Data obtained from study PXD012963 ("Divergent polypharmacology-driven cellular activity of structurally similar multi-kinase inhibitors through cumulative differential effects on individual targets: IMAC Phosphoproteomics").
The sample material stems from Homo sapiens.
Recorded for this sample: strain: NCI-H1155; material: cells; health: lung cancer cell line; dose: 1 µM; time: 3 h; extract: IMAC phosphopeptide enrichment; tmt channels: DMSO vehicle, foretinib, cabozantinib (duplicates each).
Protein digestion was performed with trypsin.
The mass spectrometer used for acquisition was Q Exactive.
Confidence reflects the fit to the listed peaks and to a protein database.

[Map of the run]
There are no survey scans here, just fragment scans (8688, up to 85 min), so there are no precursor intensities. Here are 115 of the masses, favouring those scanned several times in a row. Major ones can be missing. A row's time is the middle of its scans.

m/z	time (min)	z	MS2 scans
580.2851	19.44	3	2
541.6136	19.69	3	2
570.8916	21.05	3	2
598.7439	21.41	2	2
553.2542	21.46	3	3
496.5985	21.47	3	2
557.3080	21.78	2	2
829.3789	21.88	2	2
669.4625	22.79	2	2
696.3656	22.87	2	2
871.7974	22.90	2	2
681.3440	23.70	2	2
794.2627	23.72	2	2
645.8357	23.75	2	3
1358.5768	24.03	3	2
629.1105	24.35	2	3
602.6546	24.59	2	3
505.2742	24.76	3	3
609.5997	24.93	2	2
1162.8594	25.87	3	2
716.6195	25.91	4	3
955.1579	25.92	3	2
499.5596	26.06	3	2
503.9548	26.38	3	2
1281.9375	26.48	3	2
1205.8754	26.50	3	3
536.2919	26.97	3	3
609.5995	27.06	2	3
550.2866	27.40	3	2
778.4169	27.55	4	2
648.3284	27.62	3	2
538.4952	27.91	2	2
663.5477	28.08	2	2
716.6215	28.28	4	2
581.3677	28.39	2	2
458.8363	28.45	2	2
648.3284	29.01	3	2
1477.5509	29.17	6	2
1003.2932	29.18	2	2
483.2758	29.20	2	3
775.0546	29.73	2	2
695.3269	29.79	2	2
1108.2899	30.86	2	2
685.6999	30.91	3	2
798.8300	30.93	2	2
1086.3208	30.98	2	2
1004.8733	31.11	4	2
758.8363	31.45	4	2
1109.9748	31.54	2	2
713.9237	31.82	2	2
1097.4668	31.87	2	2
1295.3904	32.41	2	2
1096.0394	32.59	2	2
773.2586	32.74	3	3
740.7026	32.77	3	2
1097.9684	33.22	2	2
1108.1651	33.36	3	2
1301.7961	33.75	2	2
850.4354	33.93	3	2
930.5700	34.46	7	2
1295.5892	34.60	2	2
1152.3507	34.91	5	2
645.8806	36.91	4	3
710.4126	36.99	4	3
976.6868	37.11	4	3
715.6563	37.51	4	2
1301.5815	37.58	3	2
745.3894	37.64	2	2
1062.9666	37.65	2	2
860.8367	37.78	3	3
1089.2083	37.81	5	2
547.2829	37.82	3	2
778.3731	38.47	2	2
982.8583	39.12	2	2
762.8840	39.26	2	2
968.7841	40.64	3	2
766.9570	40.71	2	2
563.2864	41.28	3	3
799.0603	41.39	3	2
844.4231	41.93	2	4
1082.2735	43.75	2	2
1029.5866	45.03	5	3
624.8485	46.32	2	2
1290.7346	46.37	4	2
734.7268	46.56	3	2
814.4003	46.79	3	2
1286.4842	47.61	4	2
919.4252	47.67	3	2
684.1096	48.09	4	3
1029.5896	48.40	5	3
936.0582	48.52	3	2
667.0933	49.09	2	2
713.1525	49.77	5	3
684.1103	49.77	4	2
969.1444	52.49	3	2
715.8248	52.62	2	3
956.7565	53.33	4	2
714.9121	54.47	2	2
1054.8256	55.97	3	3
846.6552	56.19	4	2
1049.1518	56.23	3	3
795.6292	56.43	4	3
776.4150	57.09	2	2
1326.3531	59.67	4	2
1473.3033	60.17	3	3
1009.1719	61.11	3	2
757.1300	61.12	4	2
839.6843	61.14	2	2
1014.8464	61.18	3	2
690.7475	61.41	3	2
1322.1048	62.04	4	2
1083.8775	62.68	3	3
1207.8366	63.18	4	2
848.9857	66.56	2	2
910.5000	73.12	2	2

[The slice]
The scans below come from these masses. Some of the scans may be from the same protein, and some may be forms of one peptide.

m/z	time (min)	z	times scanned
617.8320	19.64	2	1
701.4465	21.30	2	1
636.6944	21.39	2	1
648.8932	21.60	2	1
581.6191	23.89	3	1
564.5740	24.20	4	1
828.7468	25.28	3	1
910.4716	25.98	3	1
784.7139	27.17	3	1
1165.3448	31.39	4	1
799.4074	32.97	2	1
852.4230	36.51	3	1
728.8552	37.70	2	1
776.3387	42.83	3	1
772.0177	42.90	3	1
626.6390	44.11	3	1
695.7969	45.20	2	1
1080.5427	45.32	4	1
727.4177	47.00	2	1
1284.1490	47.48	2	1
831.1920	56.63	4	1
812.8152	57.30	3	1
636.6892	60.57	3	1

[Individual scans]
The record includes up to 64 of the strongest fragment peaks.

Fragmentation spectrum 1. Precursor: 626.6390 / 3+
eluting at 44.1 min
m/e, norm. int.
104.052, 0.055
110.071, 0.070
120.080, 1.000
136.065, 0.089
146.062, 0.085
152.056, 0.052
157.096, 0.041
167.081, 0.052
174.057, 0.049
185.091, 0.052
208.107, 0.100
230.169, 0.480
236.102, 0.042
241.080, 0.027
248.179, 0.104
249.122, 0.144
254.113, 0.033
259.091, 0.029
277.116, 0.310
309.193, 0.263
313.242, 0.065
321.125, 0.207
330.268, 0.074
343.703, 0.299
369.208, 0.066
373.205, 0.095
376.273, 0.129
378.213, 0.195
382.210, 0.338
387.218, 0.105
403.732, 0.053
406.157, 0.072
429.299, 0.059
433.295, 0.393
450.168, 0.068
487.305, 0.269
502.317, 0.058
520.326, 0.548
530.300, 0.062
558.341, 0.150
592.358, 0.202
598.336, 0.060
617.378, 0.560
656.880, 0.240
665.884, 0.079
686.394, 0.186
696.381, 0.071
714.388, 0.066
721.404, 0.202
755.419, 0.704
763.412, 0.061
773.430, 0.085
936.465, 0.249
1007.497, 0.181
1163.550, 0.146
Best candidate: [Acetyl]-MFEEK[TMT6plex]ASS[Phospho]PSGK[TMT6plex]
Reliability: probable
From: Threonine--tRNA ligase 1, cytoplasmic (TARS1, P26639)
Interpreted peaks: 120.080 -> imm. F, 617.378 -> y4, 520.326 -> y3, 230.169 -> tag ion, 433.295 -> y2, 277.116 -> int(FE), 343.703 -> y5-H3PO4 2+, 487.305 -> int(EK[TMT6plex]), 309.193 -> y4 2+, 936.465 -> b5, 321.125 -> b2, 686.394 -> y5-H3PO4, 1007.497 -> b6, 558.341 -> int(EK[TMT6plex]A), 1163.550 -> b8-H3PO4, 249.122 -> int(FE-CO), 376.273 -> y1, 387.218 -> y6-H3PO4 2+, 773.430 -> y6-H3PO4, 146.062 -> a1, 665.884 -> y9-H3PO4 2+, 406.157 -> int(FEE), 450.168 -> b3, 763.412 -> int(FEEK[TMT6plex]), 429.299 -> int(K[TMT6plex]A), 502.317 -> y3-H2O, 104.052 -> imm. M, 185.091 -> int(PS), 167.081 -> int(PS-H2O), 174.057 -> b1, 157.096 -> int(PS-CO), 259.091 -> int(EE), 241.080 -> int(EE-H2O)

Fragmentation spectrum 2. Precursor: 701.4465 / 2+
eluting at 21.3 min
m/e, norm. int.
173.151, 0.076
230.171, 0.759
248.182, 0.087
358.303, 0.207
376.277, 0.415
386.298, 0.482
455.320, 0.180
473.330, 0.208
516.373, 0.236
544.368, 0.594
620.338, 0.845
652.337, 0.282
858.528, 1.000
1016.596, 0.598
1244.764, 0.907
Best candidate: [TMT6plex]-RASSARAPK[TMT6plex]
Reliability: secure
From: FH2 domain-containing protein 1 (FHDC1, Q9C0D6)
Interpreted peaks: 230.171 -> tag ion, 544.368 -> y3, 376.277 -> y1, 473.330 -> y2, 455.320 -> y2-H2O

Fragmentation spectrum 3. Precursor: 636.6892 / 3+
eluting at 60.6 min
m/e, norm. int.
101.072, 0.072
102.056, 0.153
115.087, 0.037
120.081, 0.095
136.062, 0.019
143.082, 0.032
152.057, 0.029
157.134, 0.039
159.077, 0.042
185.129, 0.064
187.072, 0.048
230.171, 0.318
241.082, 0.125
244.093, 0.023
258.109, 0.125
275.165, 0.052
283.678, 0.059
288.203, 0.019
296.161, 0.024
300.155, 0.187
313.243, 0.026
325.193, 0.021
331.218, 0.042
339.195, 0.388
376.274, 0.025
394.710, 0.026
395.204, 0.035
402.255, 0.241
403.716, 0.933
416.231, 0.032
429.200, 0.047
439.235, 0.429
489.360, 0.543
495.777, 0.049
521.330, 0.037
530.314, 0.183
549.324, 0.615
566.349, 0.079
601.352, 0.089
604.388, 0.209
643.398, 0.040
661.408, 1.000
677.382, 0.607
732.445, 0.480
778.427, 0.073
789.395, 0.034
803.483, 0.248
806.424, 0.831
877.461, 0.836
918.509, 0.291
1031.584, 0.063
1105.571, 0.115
Best candidate: [TMT6plex]-TAFQEALDAAGDK[TMT6plex]L
Reliability: secure
From: Thioredoxin (TXN, P10599)
Interpreted peaks: 661.408 -> y4, 877.461 -> b6, 806.424 -> b5, 549.324 -> b3, 677.382 -> b4, 489.360 -> y2, 732.445 -> y5, 230.171 -> tag ion, 918.509 -> y7, 803.483 -> y6, 402.255 -> b2, 604.388 -> y3, 300.155 -> int(ALD), 530.314 -> int(GDK[TMT6plex]), 102.056 -> imm. E, 258.109 -> int(QE), 1105.571 -> b8, 120.081 -> imm. F, 601.352 -> int(AGDK[TMT6plex]), 778.427 -> a5, 101.072 -> imm. Q, 185.129 -> int(AL), 1031.584 -> y8, 187.072 -> int(DA), 429.200 -> int(EALD), 331.218 -> b1, 159.077 -> int(DA-CO), 643.398 -> y4-H2O, 157.134 -> int(AL-CO), 115.087 -> int(AA-CO), 521.330 -> a3, 789.395 -> b5-NH3, 143.082 -> int(AA), 244.093 -> int(AGD)

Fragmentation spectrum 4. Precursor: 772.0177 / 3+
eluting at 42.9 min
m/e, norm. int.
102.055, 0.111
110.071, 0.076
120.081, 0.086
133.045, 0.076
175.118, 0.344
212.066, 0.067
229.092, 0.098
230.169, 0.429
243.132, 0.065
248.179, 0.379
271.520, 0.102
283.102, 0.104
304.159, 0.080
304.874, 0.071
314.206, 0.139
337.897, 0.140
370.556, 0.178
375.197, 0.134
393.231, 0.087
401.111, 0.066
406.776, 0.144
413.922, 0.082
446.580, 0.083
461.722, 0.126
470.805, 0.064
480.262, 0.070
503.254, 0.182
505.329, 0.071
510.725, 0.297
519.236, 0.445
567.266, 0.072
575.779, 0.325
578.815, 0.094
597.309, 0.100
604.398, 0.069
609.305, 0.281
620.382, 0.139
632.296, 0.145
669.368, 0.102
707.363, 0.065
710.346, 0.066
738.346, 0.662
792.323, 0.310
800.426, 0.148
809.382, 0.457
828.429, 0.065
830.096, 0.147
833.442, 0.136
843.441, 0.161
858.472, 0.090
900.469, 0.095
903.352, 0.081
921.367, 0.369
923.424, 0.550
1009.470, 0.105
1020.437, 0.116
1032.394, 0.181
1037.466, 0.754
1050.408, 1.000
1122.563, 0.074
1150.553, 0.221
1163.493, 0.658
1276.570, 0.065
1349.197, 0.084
Best candidate: [TMT6plex]-YSEEANNLIEEC[Carbamidomethyl]EQAER via the M+1 peak
Reliability: probable
Interpreted peaks: 1050.408 -> y8, 1037.466 -> b7, 738.346 -> b4, 1163.493 -> y9, 923.424 -> b6, 809.382 -> b5, 230.169 -> tag ion, 921.367 -> y7, 175.118 -> y1, 792.323 -> y6, 609.305 -> b3, 1150.553 -> b8, 503.254 -> y4, 1032.394 -> y8-H2O, 632.296 -> y5, 375.197 -> y3, 1020.437 -> b7-NH3, 102.055 -> imm. E, 1009.470 -> a7, 229.092 -> int(NN), 393.231 -> b1, 903.352 -> y7-H2O, 304.159 -> y2, 480.262 -> b2, 710.346 -> a4, 243.132 -> int(IE), 1276.570 -> y10

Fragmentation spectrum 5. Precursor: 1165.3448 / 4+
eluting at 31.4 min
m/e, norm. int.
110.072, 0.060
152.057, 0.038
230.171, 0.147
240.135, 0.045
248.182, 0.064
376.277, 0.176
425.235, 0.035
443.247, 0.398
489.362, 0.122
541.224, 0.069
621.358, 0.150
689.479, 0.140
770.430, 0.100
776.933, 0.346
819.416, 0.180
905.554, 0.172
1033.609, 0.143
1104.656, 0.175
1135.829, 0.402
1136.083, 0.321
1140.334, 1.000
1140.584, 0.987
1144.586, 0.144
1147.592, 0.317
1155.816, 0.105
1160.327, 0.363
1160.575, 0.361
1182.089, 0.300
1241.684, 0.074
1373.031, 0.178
Best candidate: [TMT6plex]-GSS[Phospho]PQNTTTPK[TMT6plex]PSVEGQQPAAAAAC[Carbamidomethyl]EPVDHAQSESILK[TMT6plex] via the M+2 peak
Reliability: favoured
Competing matches: [TMT6plex]-GS[Phospho]SPQNTTTPK[TMT6plex]PSVEGQQPAAAAAC[Carbamidomethyl]EPVDHAQSESILK[TMT6plex] via the M+2 peak [outside chance]
Too few site-determining ions to place the modification firmly.
From: Inverted formin-2 (INF2, Q27J81)
Interpreted peaks (first sequence): 443.247 -> b3-H3PO4, 1160.327 -> parent-H2O 4+, 1160.575 -> parent-NH3 4+, 776.933 -> y12 2+, 1147.592 -> y20 2+, 1182.089 -> b18 2+, 819.416 -> b11 2+, 376.277 -> y1, 1104.656 -> y8, 905.554 -> y6, 621.358 -> y9 2+, 230.171 -> tag ion, 1033.609 -> y7, 689.479 -> y4, 489.362 -> y2, 770.430 -> b11-H3PO4 2+, 541.224 -> b3, 110.072 -> imm. H, 240.135 -> int(PAA)

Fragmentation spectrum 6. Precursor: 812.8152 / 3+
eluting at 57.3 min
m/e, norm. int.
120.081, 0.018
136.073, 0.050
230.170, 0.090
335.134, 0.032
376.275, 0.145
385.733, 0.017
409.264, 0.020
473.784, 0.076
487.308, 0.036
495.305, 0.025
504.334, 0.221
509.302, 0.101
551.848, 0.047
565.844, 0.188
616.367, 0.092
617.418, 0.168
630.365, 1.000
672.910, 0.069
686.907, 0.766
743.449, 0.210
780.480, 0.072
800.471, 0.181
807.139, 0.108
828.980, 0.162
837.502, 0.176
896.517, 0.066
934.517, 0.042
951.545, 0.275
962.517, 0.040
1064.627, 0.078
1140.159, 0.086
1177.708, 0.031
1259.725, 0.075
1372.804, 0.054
Best candidate: [TMT6plex]-TK[TMT6plex]EEALELINGYIQK[TMT6plex]
Reliability: secure
From: Peptidyl-prolyl cis-trans isomerase NIMA-interacting 1 (PIN1, Q13526)
Interpreted peaks: 630.365 -> b7 2+, 686.907 -> b8 2+, 951.545 -> y6, 504.334 -> y2, 743.449 -> b9 2+, 565.844 -> b6 2+, 800.471 -> b10 2+, 837.502 -> y5, 617.418 -> y3, 828.980 -> b11 2+, 376.275 -> y1, 807.139 -> parent-NH3 3+, 509.302 -> b5 2+, 230.170 -> tag ion, 1064.627 -> y7, 473.784 -> b4 2+, 1259.725 -> b7, 780.480 -> y4, 1372.804 -> b8, 934.517 -> y6-NH3, 487.308 -> y2-NH3, 335.134 -> int(NGY), 1177.708 -> y8, 409.264 -> b3 2+

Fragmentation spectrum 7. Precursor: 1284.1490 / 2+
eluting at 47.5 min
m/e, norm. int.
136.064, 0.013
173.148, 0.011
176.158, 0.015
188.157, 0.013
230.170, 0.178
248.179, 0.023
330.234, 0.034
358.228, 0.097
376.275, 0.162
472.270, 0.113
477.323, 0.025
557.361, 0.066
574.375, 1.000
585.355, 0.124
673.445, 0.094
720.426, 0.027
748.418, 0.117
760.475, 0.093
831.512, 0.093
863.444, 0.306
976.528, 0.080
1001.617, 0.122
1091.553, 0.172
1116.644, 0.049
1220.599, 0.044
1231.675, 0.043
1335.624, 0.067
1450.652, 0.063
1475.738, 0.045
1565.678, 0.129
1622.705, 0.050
Best candidate: [TMT6plex]-QNLYDLDEDDDGIASVPTK[TMT6plex] via the M+1 peak
Reliability: secure
From: Polymerase delta-interacting protein 3 (POLDIP3, Q9BY77)
Interpreted peaks: 574.375 -> y3, 863.444 -> b5, 230.170 -> tag ion, 1091.553 -> b7, 376.275 -> y1, 1565.678 -> b11, 585.355 -> b3, 1001.617 -> y8, 748.418 -> b4, 472.270 -> b2, 358.228 -> b1, 673.445 -> y4, 760.475 -> y5, 831.512 -> y6, 976.528 -> b6, 1335.624 -> b9, 557.361 -> a3, 1450.652 -> b10, 1622.705 -> b12, 1116.644 -> y9, 1475.738 -> y12, 1220.599 -> b8, 1231.675 -> y10, 330.234 -> a1, 720.426 -> a4, 477.323 -> y2

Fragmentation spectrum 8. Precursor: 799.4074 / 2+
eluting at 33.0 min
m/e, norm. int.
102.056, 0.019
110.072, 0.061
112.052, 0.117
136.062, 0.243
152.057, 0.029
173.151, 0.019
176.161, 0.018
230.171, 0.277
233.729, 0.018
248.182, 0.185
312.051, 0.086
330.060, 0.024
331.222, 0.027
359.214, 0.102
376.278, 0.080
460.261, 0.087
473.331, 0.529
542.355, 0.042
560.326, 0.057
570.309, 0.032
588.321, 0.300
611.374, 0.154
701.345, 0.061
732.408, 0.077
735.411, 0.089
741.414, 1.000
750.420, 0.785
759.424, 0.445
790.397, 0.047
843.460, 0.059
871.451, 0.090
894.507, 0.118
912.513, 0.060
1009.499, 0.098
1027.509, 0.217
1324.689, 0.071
Best candidate: [TMT6plex]-ETQPWSS[Phospho]PK[TMT6plex]
Reliability: probable
From: Neurofibromin (NF1, P21359)
Interpreted peaks: 750.420 -> parent-H3PO4 2+, 473.331 -> y2, 588.321 -> b3, 230.171 -> tag ion, 1027.509 -> b7-H3PO4, 359.214 -> b1, 871.451 -> b5, 460.261 -> b2, 376.278 -> y1, 912.513 -> y6-H3PO4, 843.460 -> a5, 560.326 -> a3, 790.397 -> parent-H2O 2+, 542.355 -> y3-H3PO4, 570.309 -> b3-H2O, 331.222 -> a1, 102.056 -> imm. E

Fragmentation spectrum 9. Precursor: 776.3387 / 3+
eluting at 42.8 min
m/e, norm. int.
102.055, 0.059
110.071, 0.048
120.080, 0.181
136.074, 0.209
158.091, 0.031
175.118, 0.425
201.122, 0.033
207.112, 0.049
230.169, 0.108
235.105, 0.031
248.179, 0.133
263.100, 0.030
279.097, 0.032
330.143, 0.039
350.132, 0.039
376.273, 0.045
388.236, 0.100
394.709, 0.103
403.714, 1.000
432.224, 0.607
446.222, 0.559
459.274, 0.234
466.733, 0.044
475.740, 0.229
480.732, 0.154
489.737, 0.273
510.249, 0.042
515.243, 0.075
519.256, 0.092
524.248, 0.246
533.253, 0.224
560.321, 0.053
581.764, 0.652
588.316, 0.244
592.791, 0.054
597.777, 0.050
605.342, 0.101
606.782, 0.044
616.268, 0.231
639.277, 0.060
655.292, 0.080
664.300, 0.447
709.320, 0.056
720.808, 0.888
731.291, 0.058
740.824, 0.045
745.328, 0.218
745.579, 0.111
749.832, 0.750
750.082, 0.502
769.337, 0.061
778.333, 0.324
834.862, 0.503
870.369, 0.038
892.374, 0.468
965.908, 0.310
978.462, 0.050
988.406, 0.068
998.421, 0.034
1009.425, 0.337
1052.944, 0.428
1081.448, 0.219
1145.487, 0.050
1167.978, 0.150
Best candidate: [TMT6plex]-S[Phospho]FDLDYDFQRDYYDR
Reliability: secure
From: Heterogeneous nuclear ribonucleoproteins C1/C2 (HNRNPC, P07910)
Interpreted peaks: 720.808 -> y10 2+, 581.764 -> y8 2+, 834.862 -> y12 2+, 892.374 -> y13 2+, 175.118 -> y1, 965.908 -> y14 2+, 616.268 -> y4, 136.074 -> imm. Y, 120.080 -> imm. F, 230.169 -> tag ion, 639.277 -> y9 2+, 731.291 -> y5, 1145.487 -> y8-NH3, 870.369 -> y6-NH3, 998.421 -> y7-NH3, 158.091 -> y1-NH3

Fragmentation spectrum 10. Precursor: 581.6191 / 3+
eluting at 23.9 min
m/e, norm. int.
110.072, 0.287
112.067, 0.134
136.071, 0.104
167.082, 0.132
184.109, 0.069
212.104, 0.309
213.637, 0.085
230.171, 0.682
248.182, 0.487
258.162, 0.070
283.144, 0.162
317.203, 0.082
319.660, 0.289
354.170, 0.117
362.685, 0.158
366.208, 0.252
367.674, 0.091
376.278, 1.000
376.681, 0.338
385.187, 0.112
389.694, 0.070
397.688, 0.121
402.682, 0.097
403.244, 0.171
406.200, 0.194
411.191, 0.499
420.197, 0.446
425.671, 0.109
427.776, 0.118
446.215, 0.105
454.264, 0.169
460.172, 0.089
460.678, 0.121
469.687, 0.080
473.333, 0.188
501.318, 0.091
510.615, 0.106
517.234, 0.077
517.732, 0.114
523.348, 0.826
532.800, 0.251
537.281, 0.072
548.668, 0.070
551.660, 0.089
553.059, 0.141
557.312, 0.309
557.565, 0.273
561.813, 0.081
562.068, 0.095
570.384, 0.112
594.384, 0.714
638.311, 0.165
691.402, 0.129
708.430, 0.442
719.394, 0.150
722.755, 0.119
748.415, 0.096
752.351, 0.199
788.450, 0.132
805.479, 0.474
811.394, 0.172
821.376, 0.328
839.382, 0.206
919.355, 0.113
Best candidate: [TMT6plex]-SHS[Phospho]DNSPNAFK[TMT6plex] via the M+1 peak
Reliability: secure
From: Isoform 8 of Sorbin and SH3 domain-containing protein 2 (SORBS2, O94875-8) (or a close relative)
Interpreted peaks: 376.278 -> y1, 523.348 -> y2, 594.384 -> y3, 230.171 -> tag ion, 805.479 -> y5, 420.197 -> b6-H3PO4 2+, 708.430 -> y4, 376.681 -> b5-H3PO4 2+, 212.104 -> int(PN), 319.660 -> b4-H3PO4 2+, 110.072 -> imm. H, 839.382 -> b6-H3PO4, 752.351 -> b5-H3PO4, 403.244 -> y5 2+, 454.264 -> b2, 638.311 -> b4-H3PO4, 283.144 -> int(PNA), 788.450 -> y5-NH3, 691.402 -> y4-NH3, 460.678 -> b6-NH3 2+, 919.355 -> b6-H2O, 425.671 -> b5 2+, 317.203 -> b1, 184.109 -> int(PN-CO)

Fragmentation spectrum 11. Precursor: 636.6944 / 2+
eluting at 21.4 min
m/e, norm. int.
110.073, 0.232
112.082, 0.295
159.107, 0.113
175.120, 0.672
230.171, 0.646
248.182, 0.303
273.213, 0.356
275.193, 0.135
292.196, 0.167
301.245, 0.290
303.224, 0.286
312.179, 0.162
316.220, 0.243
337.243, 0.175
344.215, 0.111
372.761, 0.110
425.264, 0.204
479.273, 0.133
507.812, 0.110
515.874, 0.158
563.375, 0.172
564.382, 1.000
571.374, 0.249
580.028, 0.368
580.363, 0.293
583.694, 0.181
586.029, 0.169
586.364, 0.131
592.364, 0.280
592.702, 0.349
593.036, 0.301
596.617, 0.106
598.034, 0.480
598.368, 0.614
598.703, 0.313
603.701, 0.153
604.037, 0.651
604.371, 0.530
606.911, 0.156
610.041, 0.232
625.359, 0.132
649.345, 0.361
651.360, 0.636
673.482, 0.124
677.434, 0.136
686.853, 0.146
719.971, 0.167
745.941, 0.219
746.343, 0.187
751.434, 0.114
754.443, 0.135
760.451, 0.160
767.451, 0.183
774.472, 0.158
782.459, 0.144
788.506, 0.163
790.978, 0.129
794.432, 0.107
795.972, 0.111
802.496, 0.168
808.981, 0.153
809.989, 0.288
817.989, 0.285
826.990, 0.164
Best candidate: none found

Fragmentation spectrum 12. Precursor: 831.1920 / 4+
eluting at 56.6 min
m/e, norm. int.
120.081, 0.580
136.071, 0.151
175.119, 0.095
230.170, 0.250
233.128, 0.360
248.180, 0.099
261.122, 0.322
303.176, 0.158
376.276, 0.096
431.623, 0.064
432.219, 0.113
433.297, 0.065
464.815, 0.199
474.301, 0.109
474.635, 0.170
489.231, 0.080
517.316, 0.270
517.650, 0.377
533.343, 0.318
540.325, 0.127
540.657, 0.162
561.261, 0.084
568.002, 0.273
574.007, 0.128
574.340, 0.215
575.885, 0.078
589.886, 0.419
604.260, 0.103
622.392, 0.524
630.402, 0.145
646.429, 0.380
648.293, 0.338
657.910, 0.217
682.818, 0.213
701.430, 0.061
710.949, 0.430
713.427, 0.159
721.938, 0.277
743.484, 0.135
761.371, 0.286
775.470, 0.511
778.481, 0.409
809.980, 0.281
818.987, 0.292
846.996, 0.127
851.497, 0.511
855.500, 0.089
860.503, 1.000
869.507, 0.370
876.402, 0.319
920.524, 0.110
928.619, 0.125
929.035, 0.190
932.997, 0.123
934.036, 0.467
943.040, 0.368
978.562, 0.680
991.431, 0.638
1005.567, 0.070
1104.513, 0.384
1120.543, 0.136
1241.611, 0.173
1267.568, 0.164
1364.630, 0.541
Best candidate: [TMT6plex]-IIK[TMT6plex]DHLLEESTFAPYIDDLSEEQR via the M+2 peak
Reliability: secure
From: Reticulon-1 (RTN1, Q16799)
Interpreted peaks: 860.503 -> b11-H2O 2+, 978.562 -> b13 2+, 991.431 -> y8, 120.081 -> imm. F, 1364.630 -> y11, 775.470 -> b9 2+, 934.036 -> b12-H2O 2+, 710.949 -> b8 2+, 589.886 -> b6 2+, 1104.513 -> y9, 646.429 -> b7 2+, 517.650 -> b9 3+ 13C, 869.507 -> b11 2+, 943.040 -> b12 2+, 233.128 -> int(PY-CO), 648.293 -> y5, 261.122 -> int(PY), 876.402 -> y7, 533.343 -> b5 2+, 818.987 -> b10 2+, 761.371 -> y6, 809.980 -> b10-H2O 2+, 517.316 -> b9 3+, 230.170 -> tag ion, 682.818 -> y11 2+, 464.815 -> b4 2+, 474.635 -> b8 3+ 13C, 1267.568 -> y10, 303.176 -> y2, 928.619 -> b4, 432.219 -> y3, 474.301 -> b8 3+, 604.260 -> int(PYIDD), 175.119 -> y1, 561.261 -> y4, 489.231 -> int(PYID)

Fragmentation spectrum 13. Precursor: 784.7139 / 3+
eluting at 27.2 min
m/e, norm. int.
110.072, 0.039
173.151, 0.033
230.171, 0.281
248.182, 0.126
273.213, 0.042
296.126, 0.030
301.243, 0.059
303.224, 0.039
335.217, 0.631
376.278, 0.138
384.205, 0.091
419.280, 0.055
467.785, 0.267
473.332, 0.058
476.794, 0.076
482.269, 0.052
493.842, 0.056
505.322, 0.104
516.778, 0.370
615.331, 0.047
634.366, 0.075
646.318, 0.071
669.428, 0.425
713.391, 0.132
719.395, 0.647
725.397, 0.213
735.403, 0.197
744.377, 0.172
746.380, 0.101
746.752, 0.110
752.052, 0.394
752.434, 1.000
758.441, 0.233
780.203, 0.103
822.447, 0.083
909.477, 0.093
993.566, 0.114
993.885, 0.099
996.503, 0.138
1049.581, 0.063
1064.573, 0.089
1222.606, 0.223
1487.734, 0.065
Best candidate: [TMT6plex]-SRLT[Phospho]PVS[Phospho]PESSSTEEK[TMT6plex]
Reliability: favoured
Competing matches: [TMT6plex]-S[Phospho]RLTPVS[Phospho]PESSSTEEK[TMT6plex] [outside chance]
Too few site-determining ions to place the modification firmly.
From: Sequestosome-1 (SQSTM1, Q13501)
Interpreted peaks (first sequence): 335.217 -> b4-H3PO4 2+, 669.428 -> b4-H3PO4, 752.052 -> parent-H3PO4 3+, 516.778 -> b7-H3PO4 2+, 230.171 -> tag ion, 1222.606 -> y9, 735.403 -> y4, 744.377 -> y12-H3PO4 2+, 376.278 -> y1, 996.503 -> y7, 505.322 -> y2, 909.477 -> y6, 384.205 -> b4 2+, 822.447 -> y5, 634.366 -> y3, 646.318 -> y10-H3PO4 2+, 1487.734 -> y12-H3PO4, 482.269 -> b6 2+

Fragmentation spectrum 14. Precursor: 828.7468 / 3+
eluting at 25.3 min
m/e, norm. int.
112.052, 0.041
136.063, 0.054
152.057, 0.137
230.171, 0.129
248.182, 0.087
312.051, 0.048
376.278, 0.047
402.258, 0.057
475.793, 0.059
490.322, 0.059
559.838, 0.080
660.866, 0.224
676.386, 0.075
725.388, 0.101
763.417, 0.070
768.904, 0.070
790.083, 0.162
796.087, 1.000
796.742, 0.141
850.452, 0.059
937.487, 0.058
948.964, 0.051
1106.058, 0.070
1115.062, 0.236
Best candidate: [TMT6plex]-SK[TMT6plex]EFVS[Phospho]SDESSSGENK[TMT6plex]
Reliability: probable
Competing matches: [TMT6plex]-SK[TMT6plex]EFVSS[Phospho]DESSSGENK[TMT6plex] [outside chance]
Too few site-determining ions to place the modification firmly.
From: FACT complex subunit SSRP1 (SSRP1, Q08945)
Interpreted peaks (first sequence): 796.087 -> parent-H3PO4 3+, 660.866 -> b8-H3PO4 2+, 230.171 -> tag ion, 725.388 -> b9-H3PO4 2+, 559.838 -> b6-H3PO4 2+, 676.386 -> y4, 763.417 -> y5, 768.904 -> b10-H3PO4 2+, 490.322 -> y2, 475.793 -> b4 2+, 850.452 -> y6, 937.487 -> y7, 402.258 -> b3 2+, 948.964 -> b14-H3PO4 2+, 376.278 -> y1

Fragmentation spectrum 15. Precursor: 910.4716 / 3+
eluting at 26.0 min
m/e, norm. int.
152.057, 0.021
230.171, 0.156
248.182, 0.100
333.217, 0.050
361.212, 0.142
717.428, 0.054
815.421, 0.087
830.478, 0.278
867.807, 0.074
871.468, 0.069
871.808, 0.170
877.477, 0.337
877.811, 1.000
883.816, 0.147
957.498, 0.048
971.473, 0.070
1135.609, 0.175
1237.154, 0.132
Best candidate: [TMT6plex]-MPIEDSS[Phospho]PEK[TMT6plex]GREEAASK[TMT6plex] via the M+1 peak
Reliability: uncertain
Competing matches: [TMT6plex]-MPIEDS[Phospho]SPEK[TMT6plex]GREEAASK[TMT6plex] via the M+1 peak [outside chance]
Too few site-determining ions to place the modification firmly.
From: Nuclear receptor corepressor 1 (NCOR1, O75376), if the peptide is right
Interpreted peaks (first sequence): 877.811 -> parent-H3PO4 3+ 13C, 877.477 -> parent-H3PO4 3+, 830.478 -> y11 2+, 1135.609 -> y17-H3PO4 2+, 230.171 -> tag ion, 361.212 -> b1, 815.421 -> b5, 971.473 -> b7-H3PO4, 717.428 -> y9 2+, 333.217 -> a1, 957.498 -> y13 2+

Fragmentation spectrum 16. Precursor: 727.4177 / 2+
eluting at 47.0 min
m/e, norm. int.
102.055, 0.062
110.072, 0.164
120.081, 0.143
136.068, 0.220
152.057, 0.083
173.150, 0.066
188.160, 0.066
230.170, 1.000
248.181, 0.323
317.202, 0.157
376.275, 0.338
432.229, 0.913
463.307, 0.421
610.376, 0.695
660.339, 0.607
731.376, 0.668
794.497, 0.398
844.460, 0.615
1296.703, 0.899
Best candidate: [TMT6plex]-SDVEAIFSK[TMT6plex]
Reliability: secure
From: Heterogeneous nuclear ribonucleoproteins C1/C2 (HNRNPC, P07910) (or a close relative)
Interpreted peaks: 230.170 -> tag ion, 432.229 -> b2, 610.376 -> y3, 731.376 -> b5, 844.460 -> b6, 660.339 -> b4, 463.307 -> y2, 794.497 -> y5, 376.275 -> y1, 317.202 -> b1, 120.081 -> imm. F, 102.055 -> imm. E

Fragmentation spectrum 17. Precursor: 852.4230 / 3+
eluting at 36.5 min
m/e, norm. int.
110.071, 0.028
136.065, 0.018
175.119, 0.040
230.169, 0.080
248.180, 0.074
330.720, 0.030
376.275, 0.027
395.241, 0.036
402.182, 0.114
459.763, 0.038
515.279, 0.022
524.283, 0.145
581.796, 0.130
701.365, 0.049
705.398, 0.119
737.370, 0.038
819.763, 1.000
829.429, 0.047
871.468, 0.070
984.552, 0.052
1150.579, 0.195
Best candidate: [Acetyl]-ADDK[TMT6plex]VAILT[Phospho]DDEEEQK[TMT6plex]R
Reliability: secure
From: Major facilitator superfamily domain-containing protein 6 (MFSD6, Q6ZSS7)
Interpreted peaks: 819.763 -> parent-H3PO4 3+, 524.283 -> y6 2+, 581.796 -> y7 2+, 230.169 -> tag ion, 871.468 -> b6, 984.552 -> b7, 701.365 -> b4, 829.429 -> y12-H3PO4 2+, 175.119 -> y1, 459.763 -> y5 2+, 737.370 -> y10-H3PO4 2+, 395.241 -> y4 2+, 330.720 -> y3 2+, 515.279 -> y6-H2O 2+

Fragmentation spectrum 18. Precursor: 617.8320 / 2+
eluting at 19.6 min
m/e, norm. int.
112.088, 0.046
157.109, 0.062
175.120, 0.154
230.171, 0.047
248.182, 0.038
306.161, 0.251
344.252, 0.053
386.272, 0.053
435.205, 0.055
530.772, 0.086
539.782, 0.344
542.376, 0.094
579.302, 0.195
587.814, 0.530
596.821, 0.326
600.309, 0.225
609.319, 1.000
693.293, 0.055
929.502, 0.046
Best candidate: [TMT6plex]-RREEEMR
Reliability: secure
From: Non-POU domain-containing octamer-binding protein (NONO, Q15233)
Interpreted peaks: 609.319 -> parent-NH3 2+, 306.161 -> y2, 175.120 -> y1, 542.376 -> b2, 530.772 -> b6 2+, 157.109 -> y1-H2O, 435.205 -> y3, 693.293 -> y5, 386.272 -> b1, 230.171 -> tag ion, 929.502 -> b5, 112.088 -> imm. R-NH3

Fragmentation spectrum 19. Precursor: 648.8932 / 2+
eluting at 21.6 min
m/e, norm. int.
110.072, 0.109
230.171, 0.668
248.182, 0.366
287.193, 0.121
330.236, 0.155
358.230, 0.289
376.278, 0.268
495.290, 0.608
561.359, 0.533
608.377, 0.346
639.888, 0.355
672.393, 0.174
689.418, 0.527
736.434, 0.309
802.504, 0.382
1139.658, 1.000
Best candidate: [TMT6plex]-GAHLQGGAK[TMT6plex]
Reliability: secure
From: Glyceraldehyde-3-phosphate dehydrogenase (GAPDH, P04406)
Interpreted peaks: 230.171 -> tag ion, 495.290 -> b3, 561.359 -> y4, 689.418 -> y5, 802.504 -> y6, 639.888 -> parent-H2O 2+, 608.377 -> b4, 736.434 -> b5, 358.230 -> b2, 376.278 -> y1, 672.393 -> y5-NH3, 330.236 -> a2, 287.193 -> b1, 110.072 -> imm. H

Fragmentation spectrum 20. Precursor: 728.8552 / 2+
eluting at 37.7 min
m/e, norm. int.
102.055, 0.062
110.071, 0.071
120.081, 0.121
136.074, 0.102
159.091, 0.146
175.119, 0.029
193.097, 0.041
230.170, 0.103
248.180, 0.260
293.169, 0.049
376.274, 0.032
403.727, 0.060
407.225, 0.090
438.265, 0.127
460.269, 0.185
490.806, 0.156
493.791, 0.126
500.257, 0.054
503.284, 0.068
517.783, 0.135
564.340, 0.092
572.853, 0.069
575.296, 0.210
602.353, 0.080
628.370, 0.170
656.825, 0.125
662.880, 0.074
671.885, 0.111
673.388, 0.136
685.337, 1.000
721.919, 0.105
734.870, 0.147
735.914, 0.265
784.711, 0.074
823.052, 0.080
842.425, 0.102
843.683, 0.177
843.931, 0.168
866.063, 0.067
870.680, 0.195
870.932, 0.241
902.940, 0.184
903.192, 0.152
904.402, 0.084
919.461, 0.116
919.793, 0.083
Best candidate: [TMT6plex]-WSVS[Phospho]IDERR
Reliability: uncertain
From: Testis-expressed protein 22 (TEX22, C9J3V5), if the peptide is right
Interpreted peaks: 575.296 -> y4, 460.269 -> y3, 159.091 -> imm. W, 230.170 -> tag ion, 602.353 -> b3, 503.284 -> b2, 102.055 -> imm. E, 175.119 -> y1

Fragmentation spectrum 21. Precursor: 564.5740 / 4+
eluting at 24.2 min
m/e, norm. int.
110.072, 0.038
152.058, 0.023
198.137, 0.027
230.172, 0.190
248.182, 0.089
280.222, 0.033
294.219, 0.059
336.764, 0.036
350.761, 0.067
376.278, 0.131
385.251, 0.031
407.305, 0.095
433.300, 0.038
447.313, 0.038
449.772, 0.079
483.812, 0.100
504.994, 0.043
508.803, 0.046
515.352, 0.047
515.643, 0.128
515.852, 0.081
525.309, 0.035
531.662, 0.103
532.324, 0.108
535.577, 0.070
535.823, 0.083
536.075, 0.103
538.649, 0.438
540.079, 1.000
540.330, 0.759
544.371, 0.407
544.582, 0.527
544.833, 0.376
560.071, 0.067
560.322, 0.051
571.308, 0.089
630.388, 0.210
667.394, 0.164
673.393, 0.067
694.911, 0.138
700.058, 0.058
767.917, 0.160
Best candidate: [TMT6plex]-K[TMT6plex]LITSEEERS[Phospho]PAK[TMT6plex]
Reliability: secure
From: TP53-binding protein 1 (TP53BP1, Q12888)
Interpreted peaks: 540.079 -> parent-H3PO4 4+, 540.330 -> parent-H3PO4 4+ 13C, 544.371 -> y3, 630.388 -> b7 2+, 230.172 -> tag ion, 694.911 -> b8 2+, 376.278 -> y1, 515.643 -> b9 3+, 407.305 -> b3 2+, 571.308 -> b10 3+, 449.772 -> y6-H3PO4 2+, 560.071 -> parent-H2O 4+, 350.761 -> b2 2+, 294.219 -> b1 2+, 560.322 -> parent-NH3 4+, 447.313 -> y2, 385.251 -> y5-H3PO4 2+

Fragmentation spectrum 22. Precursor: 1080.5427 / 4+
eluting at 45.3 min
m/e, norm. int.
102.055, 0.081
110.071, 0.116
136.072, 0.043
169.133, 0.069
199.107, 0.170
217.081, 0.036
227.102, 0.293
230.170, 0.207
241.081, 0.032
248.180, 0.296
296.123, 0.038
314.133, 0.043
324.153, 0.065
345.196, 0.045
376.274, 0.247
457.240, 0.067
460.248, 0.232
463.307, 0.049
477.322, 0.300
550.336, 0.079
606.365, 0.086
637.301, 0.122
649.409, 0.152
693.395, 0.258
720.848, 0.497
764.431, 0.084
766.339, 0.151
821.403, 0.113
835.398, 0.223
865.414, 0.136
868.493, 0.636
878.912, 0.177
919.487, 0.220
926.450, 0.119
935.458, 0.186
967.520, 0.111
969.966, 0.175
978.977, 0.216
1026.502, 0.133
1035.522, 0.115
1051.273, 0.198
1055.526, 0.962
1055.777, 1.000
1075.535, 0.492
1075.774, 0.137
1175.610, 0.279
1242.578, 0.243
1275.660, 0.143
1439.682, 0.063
Best candidate: [TMT6plex]-DRWPEVSPEDTQSLSLSEES[Phospho]PSK[TMT6plex]ETSLDVSSK[TMT6plex] via the M+2 peak
Reliability: probable
From: Microtubule-associated protein 1A (MAP1A, P78559)
Interpreted peaks: 1055.777 -> parent-H3PO4 4+ 13C, 1055.526 -> parent-H3PO4 4+, 868.493 -> y12 2+, 720.848 -> b10 2+, 1075.535 -> parent-H2O 4+, 227.102 -> int(PE), 1175.610 -> y18-H3PO4 2+, 376.274 -> y1, 1242.578 -> b20-H3PO4 2+, 835.398 -> b12 2+, 978.977 -> b15 2+, 230.170 -> tag ion, 935.458 -> b14 2+, 878.912 -> b13 2+, 969.966 -> b15-H2O 2+, 199.107 -> int(PE-CO), 649.409 -> y4, 1275.660 -> y20-H3PO4 2+, 1075.774 -> parent-NH3 4+, 1026.502 -> b16-H2O 2+, 926.450 -> b14-H2O 2+, 1035.522 -> b16 2+, 967.520 -> y14-H3PO4 2+, 764.431 -> y5, 102.055 -> imm. E, 550.336 -> y3, 457.240 -> b5 2+, 463.307 -> y2, 345.196 -> b1, 314.133 -> int(SPE), 296.123 -> int(SPE-H2O), 217.081 -> int(DT)

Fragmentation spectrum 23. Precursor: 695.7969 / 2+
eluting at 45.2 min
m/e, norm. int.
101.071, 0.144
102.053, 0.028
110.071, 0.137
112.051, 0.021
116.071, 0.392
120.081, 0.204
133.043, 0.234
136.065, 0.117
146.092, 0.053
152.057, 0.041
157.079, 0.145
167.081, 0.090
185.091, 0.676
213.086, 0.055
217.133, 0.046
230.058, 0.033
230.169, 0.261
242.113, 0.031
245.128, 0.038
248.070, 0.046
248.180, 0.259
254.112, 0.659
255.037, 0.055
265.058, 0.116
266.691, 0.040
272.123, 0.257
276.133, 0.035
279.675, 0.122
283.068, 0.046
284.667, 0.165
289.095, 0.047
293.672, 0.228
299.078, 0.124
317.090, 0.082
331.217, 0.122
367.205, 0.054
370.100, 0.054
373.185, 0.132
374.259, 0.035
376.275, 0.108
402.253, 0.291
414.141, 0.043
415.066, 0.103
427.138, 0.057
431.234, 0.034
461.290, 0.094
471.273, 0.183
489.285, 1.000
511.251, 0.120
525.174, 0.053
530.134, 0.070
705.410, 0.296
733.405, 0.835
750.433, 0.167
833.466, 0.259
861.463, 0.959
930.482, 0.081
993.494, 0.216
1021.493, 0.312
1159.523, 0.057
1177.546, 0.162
Best candidate: [TMT6plex]-TASPFQC[Carbamidomethyl]SS[Phospho]P
Reliability: secure
From: Protein aurora borealis (BORA, Q6PGQ7)
Interpreted peaks: 489.285 -> b3, 861.463 -> b6, 733.405 -> b5, 185.091 -> y2-H3PO4, 116.071 -> y1, 1021.493 -> b7, 705.410 -> a5, 402.253 -> b2, 230.169 -> tag ion, 833.466 -> a6, 272.123 -> y3-H3PO4, 133.043 -> imm. C(cam), 993.494 -> a7, 120.081 -> imm. F, 471.273 -> b3-H2O, 1177.546 -> b9-H3PO4, 101.071 -> imm. Q, 373.185 -> int(PFQ), 331.217 -> b1, 265.058 -> y2-H2O, 415.066 -> int(C[Carbamidomethyl]SS[Phospho]), 461.290 -> a3, 530.134 -> y4, 255.037 -> int(SS[Phospho]), 370.100 -> y3, 289.095 -> int(QC[Carbamidomethyl]), 217.133 -> int(PF-CO), 248.070 -> int(C[Carbamidomethyl]S), 283.068 -> y2, 245.128 -> int(PF), 374.259 -> a2, 276.133 -> int(FQ), 230.058 -> int(C[Carbamidomethyl]S-H2O)

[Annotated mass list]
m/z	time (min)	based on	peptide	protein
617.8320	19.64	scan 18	[TMT6plex]-RREEEMR	NONO
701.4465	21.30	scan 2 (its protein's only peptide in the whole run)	[TMT6plex]-RASSARAPK[TMT6plex]	FHDC1 (rests on one peptide)
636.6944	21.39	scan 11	no label	-
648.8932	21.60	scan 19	[TMT6plex]-GAHLQGGAK[TMT6plex]	GAPDH
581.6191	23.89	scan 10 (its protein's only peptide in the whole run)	[TMT6plex]-SHS[Phospho]DNSPNAFK[TMT6plex] via the M+1 peak	SORBS2 (or a close relative) (rests on one peptide)
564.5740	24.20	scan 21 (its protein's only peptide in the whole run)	[TMT6plex]-K[TMT6plex]LITSEEERS[Phospho]PAK[TMT6plex]	TP53BP1 (rests on one peptide)
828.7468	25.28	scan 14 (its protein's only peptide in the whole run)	[TMT6plex]-SK[TMT6plex]EFVS[Phospho]SDESSSGENK[TMT6plex] (site uncertain)	SSRP1 (rests on one peptide)
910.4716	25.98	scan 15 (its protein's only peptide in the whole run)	[TMT6plex]-MPIEDSS[Phospho]PEK[TMT6plex]GREEAASK[TMT6plex] via the M+1 peak (uncertain)	NCOR1, if the peptide is right (rests on one peptide)
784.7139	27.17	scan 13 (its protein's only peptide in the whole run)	[TMT6plex]-SRLT[Phospho]PVS[Phospho]PESSSTEEK[TMT6plex] (site uncertain)	SQSTM1 (rests on one peptide)
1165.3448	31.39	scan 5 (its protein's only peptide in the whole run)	[TMT6plex]-GSS[Phospho]PQNTTTPK[TMT6plex]PSVEGQQPAAAAAC[Carbamidomethyl]EPVDHAQSESILK[TMT6plex] via the M+2 peak (site uncertain)	INF2 (rests on one peptide)
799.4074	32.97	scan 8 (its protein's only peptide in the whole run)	[TMT6plex]-ETQPWSS[Phospho]PK[TMT6plex]	NF1 (rests on one peptide)
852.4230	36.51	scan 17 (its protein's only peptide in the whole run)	[Acetyl]-ADDK[TMT6plex]VAILT[Phospho]DDEEEQK[TMT6plex]R	MFSD6 (rests on one peptide)
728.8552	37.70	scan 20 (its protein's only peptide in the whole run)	[TMT6plex]-WSVS[Phospho]IDERR (only a guess)	TEX22, if the peptide is right (rests on one peptide)
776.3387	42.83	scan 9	[TMT6plex]-S[Phospho]FDLDYDFQRDYYDR	HNRNPC
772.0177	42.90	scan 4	[TMT6plex]-YSEEANNLIEEC[Carbamidomethyl]EQAER via the M+1 peak	-
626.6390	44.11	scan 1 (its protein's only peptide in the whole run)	[Acetyl]-MFEEK[TMT6plex]ASS[Phospho]PSGK[TMT6plex]	TARS1 (rests on one peptide)
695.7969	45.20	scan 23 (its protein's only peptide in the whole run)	[TMT6plex]-TASPFQC[Carbamidomethyl]SS[Phospho]P	BORA (rests on one peptide)
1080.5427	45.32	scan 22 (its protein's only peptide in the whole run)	[TMT6plex]-DRWPEVSPEDTQSLSLSEES[Phospho]PSK[TMT6plex]ETSLDVSSK[TMT6plex] via the M+2 peak	MAP1A (rests on one peptide)
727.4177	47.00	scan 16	[TMT6plex]-SDVEAIFSK[TMT6plex]	HNRNPC (or a close relative)
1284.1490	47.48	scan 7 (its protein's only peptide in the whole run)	[TMT6plex]-QNLYDLDEDDDGIASVPTK[TMT6plex] via the M+1 peak	POLDIP3 (rests on one peptide)
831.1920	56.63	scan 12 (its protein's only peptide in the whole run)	[TMT6plex]-IIK[TMT6plex]DHLLEESTFAPYIDDLSEEQR via the M+2 peak	RTN1 (rests on one peptide)
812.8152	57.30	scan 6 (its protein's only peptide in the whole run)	[TMT6plex]-TK[TMT6plex]EEALELINGYIQK[TMT6plex]	PIN1 (rests on one peptide)
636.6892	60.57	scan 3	[TMT6plex]-TAFQEALDAAGDK[TMT6plex]L	TXN

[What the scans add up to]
- Scans 9 and 16: 2 peptides of Heterogeneous nuclear ribonucleoproteins C1/C2 (HNRNPC, P07910). These scans cover residues 31-39 and 121-135 of its 306 residues. 1 of the peptides could also come from a close relative.